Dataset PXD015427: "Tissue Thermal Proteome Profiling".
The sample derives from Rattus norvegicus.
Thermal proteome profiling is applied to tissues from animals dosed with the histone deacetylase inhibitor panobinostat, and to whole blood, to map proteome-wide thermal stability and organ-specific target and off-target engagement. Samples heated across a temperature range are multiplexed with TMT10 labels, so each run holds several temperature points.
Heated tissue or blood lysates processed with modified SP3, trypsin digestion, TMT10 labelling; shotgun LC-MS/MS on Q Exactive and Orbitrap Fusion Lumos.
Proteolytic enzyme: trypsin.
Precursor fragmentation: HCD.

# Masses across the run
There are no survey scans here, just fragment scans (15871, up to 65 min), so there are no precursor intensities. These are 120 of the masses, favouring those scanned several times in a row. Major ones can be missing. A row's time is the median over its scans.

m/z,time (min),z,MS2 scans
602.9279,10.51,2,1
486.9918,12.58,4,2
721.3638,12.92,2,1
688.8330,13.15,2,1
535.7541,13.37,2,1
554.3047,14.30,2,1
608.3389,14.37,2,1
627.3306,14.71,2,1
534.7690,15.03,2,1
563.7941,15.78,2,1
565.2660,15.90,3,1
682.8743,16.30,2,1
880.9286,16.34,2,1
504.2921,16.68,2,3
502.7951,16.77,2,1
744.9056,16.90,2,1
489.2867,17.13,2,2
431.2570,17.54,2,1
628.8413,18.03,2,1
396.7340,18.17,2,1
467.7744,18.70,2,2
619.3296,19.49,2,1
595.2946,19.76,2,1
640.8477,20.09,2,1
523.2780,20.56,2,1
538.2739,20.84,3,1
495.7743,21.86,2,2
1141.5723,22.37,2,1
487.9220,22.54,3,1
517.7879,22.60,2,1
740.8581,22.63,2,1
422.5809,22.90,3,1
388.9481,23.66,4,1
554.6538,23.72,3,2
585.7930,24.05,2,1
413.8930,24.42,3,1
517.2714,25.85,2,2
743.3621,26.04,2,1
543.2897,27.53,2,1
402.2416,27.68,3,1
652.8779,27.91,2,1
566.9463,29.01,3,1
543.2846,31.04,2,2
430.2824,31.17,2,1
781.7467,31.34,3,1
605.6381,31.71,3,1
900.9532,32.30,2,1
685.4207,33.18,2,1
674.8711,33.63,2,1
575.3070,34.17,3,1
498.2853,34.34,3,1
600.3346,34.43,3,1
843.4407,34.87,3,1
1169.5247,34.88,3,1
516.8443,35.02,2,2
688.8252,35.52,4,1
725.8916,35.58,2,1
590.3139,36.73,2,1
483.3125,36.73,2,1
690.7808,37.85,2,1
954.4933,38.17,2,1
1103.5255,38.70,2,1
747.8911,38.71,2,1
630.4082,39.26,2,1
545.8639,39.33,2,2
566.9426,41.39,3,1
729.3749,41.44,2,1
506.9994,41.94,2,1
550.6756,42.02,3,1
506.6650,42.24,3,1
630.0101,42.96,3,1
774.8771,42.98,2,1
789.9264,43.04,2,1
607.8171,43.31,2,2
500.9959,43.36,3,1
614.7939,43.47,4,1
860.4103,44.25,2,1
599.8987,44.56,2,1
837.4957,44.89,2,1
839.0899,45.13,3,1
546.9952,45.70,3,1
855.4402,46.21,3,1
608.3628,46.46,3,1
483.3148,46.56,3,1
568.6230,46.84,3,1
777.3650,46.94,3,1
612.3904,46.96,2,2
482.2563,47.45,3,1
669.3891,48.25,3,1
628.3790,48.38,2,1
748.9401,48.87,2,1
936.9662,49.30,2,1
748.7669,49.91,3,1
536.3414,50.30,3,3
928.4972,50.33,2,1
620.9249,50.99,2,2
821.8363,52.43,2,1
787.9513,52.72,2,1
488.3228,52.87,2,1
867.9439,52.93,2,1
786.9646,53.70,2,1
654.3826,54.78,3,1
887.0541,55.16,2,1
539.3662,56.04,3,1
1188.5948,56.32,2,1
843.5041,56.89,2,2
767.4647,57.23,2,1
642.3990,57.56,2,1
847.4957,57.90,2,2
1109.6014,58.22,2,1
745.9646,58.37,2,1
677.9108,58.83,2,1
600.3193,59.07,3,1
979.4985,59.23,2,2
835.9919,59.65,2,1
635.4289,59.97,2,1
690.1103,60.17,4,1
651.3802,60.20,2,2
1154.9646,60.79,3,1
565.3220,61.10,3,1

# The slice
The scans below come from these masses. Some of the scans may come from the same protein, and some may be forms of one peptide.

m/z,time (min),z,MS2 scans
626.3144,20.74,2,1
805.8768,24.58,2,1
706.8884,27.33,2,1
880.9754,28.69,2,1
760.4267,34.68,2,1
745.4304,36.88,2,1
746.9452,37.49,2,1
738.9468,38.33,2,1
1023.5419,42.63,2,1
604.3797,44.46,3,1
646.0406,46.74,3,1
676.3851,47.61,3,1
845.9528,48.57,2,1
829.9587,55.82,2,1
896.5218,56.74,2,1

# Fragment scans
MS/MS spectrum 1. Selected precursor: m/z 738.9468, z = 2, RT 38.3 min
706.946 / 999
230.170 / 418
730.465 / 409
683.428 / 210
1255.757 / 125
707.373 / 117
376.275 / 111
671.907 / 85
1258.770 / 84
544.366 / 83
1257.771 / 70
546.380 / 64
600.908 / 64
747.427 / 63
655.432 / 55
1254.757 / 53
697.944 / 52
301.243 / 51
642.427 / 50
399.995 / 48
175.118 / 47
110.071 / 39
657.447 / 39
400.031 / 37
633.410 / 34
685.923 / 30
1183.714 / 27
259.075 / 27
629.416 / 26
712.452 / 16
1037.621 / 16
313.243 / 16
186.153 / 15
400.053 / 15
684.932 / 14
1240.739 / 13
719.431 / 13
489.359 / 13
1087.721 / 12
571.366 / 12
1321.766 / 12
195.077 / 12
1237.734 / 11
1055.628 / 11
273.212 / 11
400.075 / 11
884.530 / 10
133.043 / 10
Hits:
  [Acetyl]-SM[Oxidation]LK[TMT6plex]PSGLK[TMT6plex]	0.99
Peak annotations: 230.170: whole tag; 259.075: b2-H2O+; 376.275: y1+; 489.359: y2+; 544.366: y6++; 546.380: y3+; 600.908: y7++; 633.410: y4+; 655.432: internal LK[TMT6plex]PS; 683.428: b4-CH4SO+; 706.946: precursor-CH4SO++; 712.452: y5-H2O+; 719.431: a4+; 730.465: y5+; 747.427: b4+; 1037.621: b8-CH4SO+; 1087.721: y6+

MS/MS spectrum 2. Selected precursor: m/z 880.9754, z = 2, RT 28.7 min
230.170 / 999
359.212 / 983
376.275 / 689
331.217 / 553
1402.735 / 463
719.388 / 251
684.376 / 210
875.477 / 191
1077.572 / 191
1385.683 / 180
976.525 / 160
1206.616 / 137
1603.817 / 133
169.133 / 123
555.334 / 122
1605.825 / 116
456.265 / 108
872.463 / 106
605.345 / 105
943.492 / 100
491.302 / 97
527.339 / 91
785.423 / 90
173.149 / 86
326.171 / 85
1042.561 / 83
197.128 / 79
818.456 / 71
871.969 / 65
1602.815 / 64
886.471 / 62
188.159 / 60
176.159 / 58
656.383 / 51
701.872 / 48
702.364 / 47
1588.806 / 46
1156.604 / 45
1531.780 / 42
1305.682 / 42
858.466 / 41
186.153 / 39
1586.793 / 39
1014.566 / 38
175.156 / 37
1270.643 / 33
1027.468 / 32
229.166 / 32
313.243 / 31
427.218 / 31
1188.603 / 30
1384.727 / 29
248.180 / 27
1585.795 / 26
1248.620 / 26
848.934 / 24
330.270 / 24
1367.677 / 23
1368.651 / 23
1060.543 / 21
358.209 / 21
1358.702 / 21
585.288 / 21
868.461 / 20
Hits:
  [TMT6plex]-EPVETTGVNNDK[TMT6plex]	0.99
Peak annotations: 169.133: internal PV-CO; 197.128: internal PV; 230.170: whole tag; 326.171: internal PVE; 331.217: a1+; 359.212: b1+; 376.275: y1+; 427.218: internal PVET; 456.265: b2+; 491.302: y2+; 527.339: a3+; 555.334: b3+; 585.288: internal PVETTG; 605.345: y3+; 656.383: a4+; 684.376: b4+; 701.872: y11++; 702.364: y4-NH3+; 719.388: y4+; 785.423: b5+; 818.456: y5+; 868.461: b6-H2O+; 871.969: precursor-H2O++; 872.463: precursor-NH3++; 875.477: y6+; 886.471: b6+; 943.492: b7+; 976.525: y7+; 1014.566: a8+; 1042.561: b8+; 1060.543: y8-NH3+; 1077.572: y8+; 1156.604: b9+; 1188.603: y9-H2O+; 1206.616: y9+; 1270.643: b10+; 1305.682: y10+; 1368.651: b11-NH3+; 1384.727: y11-H2O+; 1385.683: b11+; 1402.735: y11+

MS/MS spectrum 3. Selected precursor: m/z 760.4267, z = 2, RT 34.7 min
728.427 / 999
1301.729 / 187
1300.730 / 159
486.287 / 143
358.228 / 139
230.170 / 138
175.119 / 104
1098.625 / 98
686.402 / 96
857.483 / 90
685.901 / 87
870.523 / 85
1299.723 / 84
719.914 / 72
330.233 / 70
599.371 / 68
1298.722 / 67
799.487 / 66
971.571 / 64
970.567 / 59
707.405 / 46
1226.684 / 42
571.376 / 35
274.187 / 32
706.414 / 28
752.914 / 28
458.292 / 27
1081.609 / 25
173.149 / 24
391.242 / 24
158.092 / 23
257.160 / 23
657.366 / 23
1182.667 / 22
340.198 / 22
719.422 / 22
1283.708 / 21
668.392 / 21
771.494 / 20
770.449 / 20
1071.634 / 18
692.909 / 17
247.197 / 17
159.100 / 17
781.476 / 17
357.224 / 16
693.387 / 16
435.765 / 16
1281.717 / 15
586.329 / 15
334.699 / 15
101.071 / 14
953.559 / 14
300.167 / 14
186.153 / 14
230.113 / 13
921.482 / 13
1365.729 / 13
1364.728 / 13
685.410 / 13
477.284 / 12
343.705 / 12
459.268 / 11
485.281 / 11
Hits:
  [TMT6plex]-QQISLATQM[Oxidation]VR	0.99
Peak annotations: 101.071: Imm-Q; 158.092: y1-NH3+; 175.119: y1+; 230.170: whole tag; 257.160: y2-NH3+; 274.187: y2+; 330.233: a1+; 357.224: y3-CH4SO+; 358.228: b1+; 458.292: a2+; 485.281: y4-CH4SO+; 486.287: b2+; 571.376: a3+; 586.329: y5-CH4SO+; 599.371: b3+; 657.366: y6-CH4SO+; 668.392: b4-H2O+; 686.402: b4+; 728.427: precursor-CH4SO++; 770.449: y7-CH4SO+; 771.494: a5+; 781.476: b5-H2O+; 799.487: b5+; 857.483: y8-CH4SO+; 870.523: b6+; 921.482: y8+; 953.559: b7-H2O+; 970.567: y9-CH4SO+; 971.571: b7+; 1081.609: b8-H2O+; 1098.625: y10-CH4SO+; 1182.667: b9-CH4SO+

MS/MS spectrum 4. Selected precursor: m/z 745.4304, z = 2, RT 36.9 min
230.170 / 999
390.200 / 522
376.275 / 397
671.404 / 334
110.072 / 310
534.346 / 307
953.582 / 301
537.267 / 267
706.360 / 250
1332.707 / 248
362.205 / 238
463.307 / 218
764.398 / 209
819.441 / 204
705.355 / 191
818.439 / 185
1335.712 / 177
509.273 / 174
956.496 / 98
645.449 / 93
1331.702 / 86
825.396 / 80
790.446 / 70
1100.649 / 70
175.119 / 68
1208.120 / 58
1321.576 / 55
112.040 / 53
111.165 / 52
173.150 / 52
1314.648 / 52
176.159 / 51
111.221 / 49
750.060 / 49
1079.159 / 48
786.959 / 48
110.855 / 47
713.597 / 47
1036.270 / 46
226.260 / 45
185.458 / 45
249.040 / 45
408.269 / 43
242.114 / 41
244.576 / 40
Hits:
  [TMT6plex]-C[Carbamidomethyl]FPAIHASK[TMT6plex] isolated at M+1	0.90
Peak annotations: 110.072: Imm-H; 230.170: whole tag; 362.205: a1+; 376.275: y1+; 390.200: b1+; 463.307: y2+; 509.273: a2+; 534.346: y3+; 537.267: b2+; 671.404: y4+; 705.355: b4+; 706.360: b4+ 13C; 790.446: a5+; 818.439: b5+; 819.441: b5+ 13C

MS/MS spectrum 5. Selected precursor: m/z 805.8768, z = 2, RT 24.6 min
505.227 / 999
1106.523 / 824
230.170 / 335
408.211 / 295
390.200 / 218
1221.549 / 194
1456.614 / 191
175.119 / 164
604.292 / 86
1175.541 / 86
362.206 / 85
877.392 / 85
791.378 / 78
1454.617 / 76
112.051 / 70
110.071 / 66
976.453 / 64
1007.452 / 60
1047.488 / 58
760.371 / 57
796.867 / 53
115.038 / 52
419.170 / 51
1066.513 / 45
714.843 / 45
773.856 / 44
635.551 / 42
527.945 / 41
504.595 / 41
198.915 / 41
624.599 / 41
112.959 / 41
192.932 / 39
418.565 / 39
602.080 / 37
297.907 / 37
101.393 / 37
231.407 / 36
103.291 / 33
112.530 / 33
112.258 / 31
Hits:
  [TMT6plex]-C[Carbamidomethyl]N[Deamidated]VSEGVAQC[Carbamidomethyl]TR	0.99
Peak annotations: 175.119: y1+; 230.170: whole tag; 362.206: a1+; 390.200: b1+; 419.170: y3-NH3+; 505.227: b2+; 604.292: b3+; 791.378: y7+; 796.867: precursor-H2O++; 877.392: b6+; 976.453: b7+; 1007.452: y9+; 1047.488: b8+; 1106.523: y10+; 1175.541: b9+; 1221.549: y11+

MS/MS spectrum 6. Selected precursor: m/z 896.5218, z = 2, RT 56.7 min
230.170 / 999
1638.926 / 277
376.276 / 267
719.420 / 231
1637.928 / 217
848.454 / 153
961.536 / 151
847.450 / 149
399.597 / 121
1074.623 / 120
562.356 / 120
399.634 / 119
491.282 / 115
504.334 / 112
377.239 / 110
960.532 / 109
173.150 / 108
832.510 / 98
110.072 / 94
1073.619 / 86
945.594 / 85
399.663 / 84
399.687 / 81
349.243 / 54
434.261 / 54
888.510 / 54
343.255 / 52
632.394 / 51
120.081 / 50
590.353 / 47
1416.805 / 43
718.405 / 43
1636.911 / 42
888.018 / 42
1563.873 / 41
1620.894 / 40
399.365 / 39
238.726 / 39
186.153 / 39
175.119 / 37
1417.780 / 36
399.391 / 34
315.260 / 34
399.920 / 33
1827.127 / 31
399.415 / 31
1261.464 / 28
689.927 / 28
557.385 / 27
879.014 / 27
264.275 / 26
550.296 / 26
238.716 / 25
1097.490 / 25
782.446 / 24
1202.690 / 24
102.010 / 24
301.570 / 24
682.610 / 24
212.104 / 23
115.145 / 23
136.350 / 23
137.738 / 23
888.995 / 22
Hits:
  [TMT6plex]-FGGVQELLSQQK[TMT6plex]	0.99
Peak annotations: 120.081: Imm-F; 230.170: whole tag; 349.243: a1+; 376.276: y1+; 377.239: b1+; 434.261: b2+; 491.282: b3+; 504.334: y2+; 562.356: a4+; 590.353: b4+; 632.394: y3+; 718.405: b5+; 719.420: y4+; 832.510: y5+; 847.450: b6+; 848.454: b6+ 13C; 945.594: y6+; 960.532: b7+; 1073.619: b8+; 1202.690: y8+

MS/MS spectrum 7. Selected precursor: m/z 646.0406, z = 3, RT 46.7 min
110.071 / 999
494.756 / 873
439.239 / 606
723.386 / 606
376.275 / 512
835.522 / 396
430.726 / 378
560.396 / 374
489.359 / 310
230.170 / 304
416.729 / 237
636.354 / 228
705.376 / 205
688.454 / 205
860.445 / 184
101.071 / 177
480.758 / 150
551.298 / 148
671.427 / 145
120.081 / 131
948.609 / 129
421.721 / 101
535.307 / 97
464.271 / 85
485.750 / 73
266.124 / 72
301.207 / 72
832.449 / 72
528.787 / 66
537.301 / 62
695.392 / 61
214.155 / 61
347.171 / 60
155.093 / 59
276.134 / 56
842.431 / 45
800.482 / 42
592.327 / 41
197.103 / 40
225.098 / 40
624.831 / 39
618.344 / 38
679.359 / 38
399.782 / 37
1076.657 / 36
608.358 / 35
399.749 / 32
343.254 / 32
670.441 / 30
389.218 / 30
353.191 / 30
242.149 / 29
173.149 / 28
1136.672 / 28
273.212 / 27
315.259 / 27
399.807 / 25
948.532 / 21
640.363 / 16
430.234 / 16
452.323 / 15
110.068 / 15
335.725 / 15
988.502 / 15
Hits:
  [TMT6plex]-AYATSHQIFQAIK[TMT6plex]	0.99
Peak annotations: 101.071: Imm-Q; 110.071: Imm-H; 120.081: Imm-F; 197.103: internal SH-CO; 214.155: internal QI-CO; 225.098: internal SH; 230.170: whole tag; 242.149: internal QI; 266.124: internal HQ; 273.212: a1+; 276.134: internal FQ; 301.207: b1+; 347.171: internal FQA; 376.275: y1+; 389.218: internal QIF; 421.721: b6-H2O++; 430.726: b6++; 464.271: b2+; 485.750: b7-H2O++; 489.359: y2+; 494.756: b7++; 535.307: b3+; 551.298: b8++; 560.396: y3+; 608.358: a4+; 618.344: b4-H2O+; 624.831: b9++; 636.354: b4+; 640.363: precursor-NH3+++; 670.441: y4-H2O+; 671.427: y4-NH3+; 688.454: y4+; 695.392: a5+; 705.376: b5-H2O+; 723.386: b5+; 832.449: a6+; 835.522: y5+; 842.431: b6-H2O+; 860.445: b6+; 948.609: y6+; 988.502: b7+; 1076.657: y7+

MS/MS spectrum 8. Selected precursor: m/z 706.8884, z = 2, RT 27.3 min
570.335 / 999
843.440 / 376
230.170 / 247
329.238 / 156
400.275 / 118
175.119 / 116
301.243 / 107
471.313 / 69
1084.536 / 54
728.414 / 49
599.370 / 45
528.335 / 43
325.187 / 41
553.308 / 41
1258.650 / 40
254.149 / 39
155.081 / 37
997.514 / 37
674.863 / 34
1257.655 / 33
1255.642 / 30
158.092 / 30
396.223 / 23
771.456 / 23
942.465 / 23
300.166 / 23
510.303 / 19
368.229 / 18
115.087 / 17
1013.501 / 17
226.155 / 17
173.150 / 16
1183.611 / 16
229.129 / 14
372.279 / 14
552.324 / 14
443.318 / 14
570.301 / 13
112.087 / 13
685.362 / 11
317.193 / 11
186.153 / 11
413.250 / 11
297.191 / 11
Hits:
  [TMT6plex]-VAAGAEDPGVAAR	0.99
Peak annotations: 112.087: Imm-R-NH3; 155.081: internal PG; 158.092: y1-NH3+; 175.119: y1+; 229.129: y2-NH3+; 230.170: whole tag; 254.149: internal PGV; 300.166: y3-NH3+; 301.243: a1+; 317.193: y3+; 325.187: internal PGVA; 329.238: b1+; 372.279: a2+; 396.223: internal PGVAA; 400.275: b2+; 443.318: a3+; 471.313: b3+; 528.335: b4+; 553.308: y6-NH3+; 570.335: y6+; 599.370: b5+; 685.362: y7+; 728.414: b6+; 843.440: b7+; 942.465: y10+; 997.514: b9+; 1013.501: y11+; 1084.536: y12+

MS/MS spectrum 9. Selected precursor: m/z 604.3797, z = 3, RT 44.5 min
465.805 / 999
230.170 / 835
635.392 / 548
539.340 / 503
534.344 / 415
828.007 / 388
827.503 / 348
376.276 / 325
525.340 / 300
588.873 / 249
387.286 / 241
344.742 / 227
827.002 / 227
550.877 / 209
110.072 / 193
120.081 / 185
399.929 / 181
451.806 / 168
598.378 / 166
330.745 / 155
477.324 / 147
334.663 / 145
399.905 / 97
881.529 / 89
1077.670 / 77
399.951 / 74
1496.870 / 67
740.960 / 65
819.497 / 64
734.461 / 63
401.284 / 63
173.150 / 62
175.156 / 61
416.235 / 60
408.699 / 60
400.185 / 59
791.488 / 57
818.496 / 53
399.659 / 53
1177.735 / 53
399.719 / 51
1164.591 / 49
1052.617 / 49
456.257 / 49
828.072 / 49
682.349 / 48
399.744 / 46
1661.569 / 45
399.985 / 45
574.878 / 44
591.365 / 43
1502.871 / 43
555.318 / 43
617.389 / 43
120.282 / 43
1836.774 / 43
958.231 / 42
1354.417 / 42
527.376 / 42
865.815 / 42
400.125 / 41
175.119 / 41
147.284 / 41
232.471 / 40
Hits:
  [TMT6plex]-TK[TMT6plex]IEFVTGTK[TMT6plex]	0.99
Peak annotations: 120.081: Imm-F; 230.170: whole tag; 344.742: b2++; 376.276: y1+; 401.284: b3++; 465.805: b4++; 477.324: y2+; 534.344: y3+; 539.340: b5++; 588.873: b6++; 598.378: precursor-H2O+++; 635.392: y4+; 734.461: y5+; 740.960: y9++; 881.529: y6+; 1077.670: b5+

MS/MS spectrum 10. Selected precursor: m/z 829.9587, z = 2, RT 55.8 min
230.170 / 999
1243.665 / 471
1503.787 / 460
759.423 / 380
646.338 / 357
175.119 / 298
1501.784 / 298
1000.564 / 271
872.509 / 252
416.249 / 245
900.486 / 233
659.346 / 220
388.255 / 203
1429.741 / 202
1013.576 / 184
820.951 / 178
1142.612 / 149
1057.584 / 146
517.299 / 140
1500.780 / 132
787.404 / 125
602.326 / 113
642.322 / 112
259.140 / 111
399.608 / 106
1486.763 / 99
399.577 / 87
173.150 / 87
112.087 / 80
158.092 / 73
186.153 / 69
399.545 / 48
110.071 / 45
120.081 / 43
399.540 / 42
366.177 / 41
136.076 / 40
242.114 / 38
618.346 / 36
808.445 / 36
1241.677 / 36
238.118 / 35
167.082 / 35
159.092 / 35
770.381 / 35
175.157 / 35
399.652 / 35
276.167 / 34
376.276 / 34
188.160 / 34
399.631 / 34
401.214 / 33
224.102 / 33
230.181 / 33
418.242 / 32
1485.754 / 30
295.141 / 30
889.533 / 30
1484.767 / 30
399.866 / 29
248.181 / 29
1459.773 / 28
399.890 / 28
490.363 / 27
Hits:
  [TMT6plex]-WTELLQGPSAATR	0.99
Peak annotations: 112.087: Imm-R-NH3; 158.092: y1-NH3+; 159.092: Imm-W; 175.119: y1+; 224.102: internal GPS-H2O; 230.170: whole tag; 242.114: internal GPS; 259.140: y2-NH3+; 276.167: y2+; 388.255: a1+; 401.214: y4-NH3+; 416.249: b1+; 418.242: y4+; 517.299: b2+; 602.326: y6+; 618.346: a3+; 642.322: y7-NH3+; 646.338: b3+; 659.346: y7+; 759.423: b4+; 770.381: y8-NH3+; 787.404: y8+; 820.951: precursor-H2O++; 872.509: b5+; 900.486: y9+; 1000.564: b6+; 1013.576: y10+; 1057.584: b7+; 1142.612: y11+; 1241.677: b9+; 1243.665: y12+

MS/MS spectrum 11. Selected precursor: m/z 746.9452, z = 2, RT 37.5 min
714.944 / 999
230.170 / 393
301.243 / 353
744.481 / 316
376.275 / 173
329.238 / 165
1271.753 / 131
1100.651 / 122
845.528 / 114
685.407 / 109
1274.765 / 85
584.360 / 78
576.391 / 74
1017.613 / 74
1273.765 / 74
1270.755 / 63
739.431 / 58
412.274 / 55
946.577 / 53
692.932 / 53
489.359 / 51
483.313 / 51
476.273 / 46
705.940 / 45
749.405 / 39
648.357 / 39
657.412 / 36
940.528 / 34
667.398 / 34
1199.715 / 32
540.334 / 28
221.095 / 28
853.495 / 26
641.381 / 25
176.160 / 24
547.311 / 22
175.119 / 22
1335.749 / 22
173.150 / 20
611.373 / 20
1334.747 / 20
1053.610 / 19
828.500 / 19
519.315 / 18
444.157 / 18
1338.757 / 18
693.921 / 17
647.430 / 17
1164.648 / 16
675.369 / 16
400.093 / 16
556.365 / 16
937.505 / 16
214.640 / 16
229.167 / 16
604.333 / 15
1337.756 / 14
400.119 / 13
Hits:
  [TMT6plex]-VM[Oxidation]ATTPASLK[TMT6plex]	0.99
Peak annotations: 230.170: whole tag; 301.243: a1+; 329.238: b1+; 376.275: y1+; 412.274: b2-CH4SO+; 476.273: b2+; 483.313: b3-CH4SO+; 489.359: y2+; 519.315: a3+; 547.311: b3+; 576.391: y3+; 584.360: b4-CH4SO+; 647.430: y4+; 648.357: b4+; 685.407: b5-CH4SO+; 714.944: precursor-CH4SO++; 744.481: y5+; 749.405: b5+; 828.500: y6-NH3+; 845.528: y6+; 853.495: b7-CH4SO+; 940.528: b8-CH4SO+; 946.577: y7+; 1017.613: y8+; 1053.610: b9-CH4SO+; 1100.651: y9-CH4SO+; 1164.648: y9+

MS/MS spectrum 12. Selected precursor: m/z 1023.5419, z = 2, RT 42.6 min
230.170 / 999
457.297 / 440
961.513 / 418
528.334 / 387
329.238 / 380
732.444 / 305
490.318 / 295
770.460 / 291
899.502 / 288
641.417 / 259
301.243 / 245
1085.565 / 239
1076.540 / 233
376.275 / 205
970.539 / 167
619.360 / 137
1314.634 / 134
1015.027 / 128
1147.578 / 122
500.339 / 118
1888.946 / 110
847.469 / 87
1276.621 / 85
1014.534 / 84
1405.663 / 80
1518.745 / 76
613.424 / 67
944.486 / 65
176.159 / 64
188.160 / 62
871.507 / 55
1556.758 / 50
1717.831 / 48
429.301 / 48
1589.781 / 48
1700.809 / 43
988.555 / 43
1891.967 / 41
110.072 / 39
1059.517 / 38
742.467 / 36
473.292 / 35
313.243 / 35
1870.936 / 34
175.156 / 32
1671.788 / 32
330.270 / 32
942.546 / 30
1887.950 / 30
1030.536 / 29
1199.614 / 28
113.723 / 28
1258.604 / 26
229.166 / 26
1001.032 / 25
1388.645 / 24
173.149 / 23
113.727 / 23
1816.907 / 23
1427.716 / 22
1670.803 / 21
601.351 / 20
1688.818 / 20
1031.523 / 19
Hits:
  [TMT6plex]-VQALEEANNDLENK[TMT6plex] isolated at M+1	0.90
Peak annotations: 230.170: whole tag; 301.243: a1+; 329.238: b1+; 376.275: y1+; 429.301: a2+; 457.297: b2+; 473.292: y2-NH3+; 490.318: y2+; 500.339: a3+; 528.334: b3+; 601.351: y3-H2O+; 613.424: a4+; 619.360: y3+; 641.417: b4+; 732.444: y4+; 742.467: a5+; 770.460: b5+; 847.469: y5+; 871.507: a6+; 899.502: b6+; 942.546: a7+; 944.486: y6-NH3+; 961.513: y6+; 970.539: b7+; 1014.534: precursor-NH3++; 1015.027: precursor-NH3++ 13C; 1258.604: y9-NH3+

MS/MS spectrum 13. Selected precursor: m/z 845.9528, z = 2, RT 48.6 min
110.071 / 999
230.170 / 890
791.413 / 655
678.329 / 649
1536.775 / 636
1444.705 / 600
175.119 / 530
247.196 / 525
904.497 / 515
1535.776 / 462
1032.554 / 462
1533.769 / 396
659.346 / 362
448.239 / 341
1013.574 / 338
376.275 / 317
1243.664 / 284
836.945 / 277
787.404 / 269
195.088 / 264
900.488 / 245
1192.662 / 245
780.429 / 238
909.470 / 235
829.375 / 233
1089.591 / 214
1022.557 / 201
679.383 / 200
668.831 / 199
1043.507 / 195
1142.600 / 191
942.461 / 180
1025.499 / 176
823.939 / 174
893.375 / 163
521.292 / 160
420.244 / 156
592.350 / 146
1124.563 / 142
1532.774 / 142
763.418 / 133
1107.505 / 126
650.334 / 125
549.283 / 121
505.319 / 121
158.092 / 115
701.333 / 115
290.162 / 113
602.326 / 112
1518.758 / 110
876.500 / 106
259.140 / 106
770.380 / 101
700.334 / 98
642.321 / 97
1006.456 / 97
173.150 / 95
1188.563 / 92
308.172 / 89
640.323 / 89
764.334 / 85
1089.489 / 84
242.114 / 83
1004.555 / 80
Compared with scan 10, the neutral mass is about 31.99 Da heavier. Shared peaks include scan 10's y1+, y6+, y7+, y8+, y9+, y10+ and y12+. Shifted by that mass: that scan's b1+ to 448.239, b2+ to 549.283, b3+ to 678.329, b4+ to 791.413, b5+ to 904.497.
Hits:
  [TMT6plex]-W[Dioxidation]TELLQGPSAATR	0.90
Peak annotations: 158.092: y1-NH3+; 175.119: y1+; 230.170: whole tag; 242.114: internal GPS; 259.140: y2-NH3+; 420.244: a1+; 448.239: b1+; 521.292: a2+; 549.283: b2+; 602.326: y6+; 642.321: y7-NH3+; 650.334: a3+; 659.346: y7+; 678.329: b3+; 763.418: a4+; 770.380: y8-NH3+; 787.404: y8+; 791.413: b4+; 836.945: precursor-H2O++; 876.500: a5+; 900.488: y9+; 904.497: b5+; 1004.555: a6+; 1013.574: y10+; 1032.554: b6+; 1243.664: y12+

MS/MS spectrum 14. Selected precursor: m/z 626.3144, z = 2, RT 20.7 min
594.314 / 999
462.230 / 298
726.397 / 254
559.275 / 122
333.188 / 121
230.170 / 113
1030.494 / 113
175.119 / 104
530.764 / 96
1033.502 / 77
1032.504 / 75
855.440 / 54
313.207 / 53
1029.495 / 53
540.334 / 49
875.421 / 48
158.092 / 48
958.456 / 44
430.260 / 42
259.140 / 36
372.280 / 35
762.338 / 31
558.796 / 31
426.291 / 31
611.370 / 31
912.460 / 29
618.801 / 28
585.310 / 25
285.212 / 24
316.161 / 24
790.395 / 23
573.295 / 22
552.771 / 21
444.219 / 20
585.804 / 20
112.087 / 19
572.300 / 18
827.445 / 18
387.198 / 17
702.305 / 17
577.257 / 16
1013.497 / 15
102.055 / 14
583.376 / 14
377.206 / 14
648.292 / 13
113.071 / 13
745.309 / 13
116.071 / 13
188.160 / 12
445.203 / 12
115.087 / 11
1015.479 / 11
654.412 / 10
Hits:
  [TMT6plex]-M[Oxidation]LNADEGTR	0.99
Peak annotations: 102.055: Imm-E; 112.087: Imm-R-NH3; 158.092: y1-NH3+; 175.119: y1+; 230.170: whole tag; 259.140: y2-NH3+; 316.161: y3-NH3+; 333.188: y3+; 377.206: b1+; 426.291: b2-CH4SO+; 444.219: y4-H2O+; 445.203: y4-NH3+; 462.230: y4+; 540.334: b3-CH4SO+; 577.257: y5+; 594.314: precursor-CH4SO++; 611.370: b4-CH4SO+; 648.292: y6+; 726.397: b5-CH4SO+; 745.309: y7-NH3+; 762.338: y7+; 790.395: b5+; 855.440: b6-CH4SO+; 875.421: y8+; 912.460: b7-CH4SO+; 958.456: b7-H2O+

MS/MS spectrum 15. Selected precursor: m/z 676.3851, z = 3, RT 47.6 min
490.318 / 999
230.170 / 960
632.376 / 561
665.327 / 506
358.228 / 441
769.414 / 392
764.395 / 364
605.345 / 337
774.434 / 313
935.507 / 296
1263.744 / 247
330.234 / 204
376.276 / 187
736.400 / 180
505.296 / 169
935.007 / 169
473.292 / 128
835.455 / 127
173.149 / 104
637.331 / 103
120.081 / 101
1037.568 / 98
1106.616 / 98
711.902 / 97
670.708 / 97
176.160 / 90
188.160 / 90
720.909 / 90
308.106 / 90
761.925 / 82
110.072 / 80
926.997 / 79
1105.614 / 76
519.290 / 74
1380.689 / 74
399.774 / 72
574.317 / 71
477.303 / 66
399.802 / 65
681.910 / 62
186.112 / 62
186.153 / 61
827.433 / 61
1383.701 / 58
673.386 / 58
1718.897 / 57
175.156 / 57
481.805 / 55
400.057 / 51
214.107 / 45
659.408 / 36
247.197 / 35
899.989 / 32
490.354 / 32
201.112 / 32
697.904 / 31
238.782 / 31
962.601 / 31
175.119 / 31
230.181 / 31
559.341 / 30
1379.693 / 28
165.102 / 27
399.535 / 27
Hits:
  [TMT6plex]-QFC[Carbamidomethyl]VPGFK[TMT6plex]N[Deamidated]NK[TMT6plex]	0.99
Peak annotations: 120.081: Imm-F; 230.170: whole tag; 308.106: internal FC[Carbamidomethyl]; 330.234: a1+; 358.228: b1+; 376.276: y1+; 473.292: y2-NH3+; 477.303: a2+; 481.805: y4++; 490.318: y2+; 505.296: b2+; 605.345: y3+; 632.376: y7++; 637.331: a3+; 659.408: internal PGFK[TMT6plex]; 665.327: b3+; 670.708: precursor-NH3+++; 681.910: y8++; 711.902: b8++; 736.400: a4+; 761.925: y9++; 764.395: b4+; 769.414: b9++; 774.434: internal PGFK[TMT6plex]N[Deamidated]; 835.455: y10++; 962.601: y4+; 1263.744: y7+

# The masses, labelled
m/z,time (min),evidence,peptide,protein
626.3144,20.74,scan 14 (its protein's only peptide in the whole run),[TMT6plex]-M[Oxidation]LNADEGTR,Cd1d (rests on one peptide)
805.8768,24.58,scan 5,[TMT6plex]-C[Carbamidomethyl]N[Deamidated]VSEGVAQC[Carbamidomethyl]TR,Tpi1
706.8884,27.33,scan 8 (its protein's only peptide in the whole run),[TMT6plex]-VAAGAEDPGVAAR,Fcsk (rests on one peptide)
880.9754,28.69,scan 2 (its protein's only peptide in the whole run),[TMT6plex]-EPVETTGVNNDK[TMT6plex],Ciapin1 (rests on one peptide)
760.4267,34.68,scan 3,[TMT6plex]-QQISLATQM[Oxidation]VR,Cct5
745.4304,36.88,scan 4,[TMT6plex]-C[Carbamidomethyl]FPAIHASK[TMT6plex] isolated at M+1,Slc44a2
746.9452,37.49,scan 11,[TMT6plex]-VM[Oxidation]ATTPASLK[TMT6plex],Clip1
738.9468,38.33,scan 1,[Acetyl]-SM[Oxidation]LK[TMT6plex]PSGLK[TMT6plex],Clip1
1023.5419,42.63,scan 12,[TMT6plex]-VQALEEANNDLENK[TMT6plex] isolated at M+1,"KRT9 of Homo sapiens (or a close relative), a contaminant"
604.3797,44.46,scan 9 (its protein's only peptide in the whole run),[TMT6plex]-TK[TMT6plex]IEFVTGTK[TMT6plex],Sap30bp (rests on one peptide)
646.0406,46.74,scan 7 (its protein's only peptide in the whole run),[TMT6plex]-AYATSHQIFQAIK[TMT6plex],Apool (rests on one peptide)
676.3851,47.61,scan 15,[TMT6plex]-QFC[Carbamidomethyl]VPGFK[TMT6plex]N[Deamidated]NK[TMT6plex],Slc44a2
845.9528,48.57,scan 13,[TMT6plex]-W[Dioxidation]TELLQGPSAATR,Stx6
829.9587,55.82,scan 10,[TMT6plex]-WTELLQGPSAATR,Stx6
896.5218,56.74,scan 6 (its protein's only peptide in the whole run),[TMT6plex]-FGGVQELLSQQK[TMT6plex],"Similar to chromosome 6 open reading frame 130; hypothetical 9.7 kDa protein dJ34B21.3 (Predicted), isoform CRA_a (A6JIF0) (rests on one peptide)"

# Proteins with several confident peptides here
- Scans 1 and 11: 2 peptides of CAP-Gly domain-containing linker protein 1 (Clip1, Q9JK25). These scans cover residues 2-10 and 298-307 of its 1320 residues.
- Scans 4 and 15: 2 peptides of Choline transporter-like protein (Slc44a2, A0A8L2QQY0). These scans cover residues 137-147 and 172-180 of its 711 residues.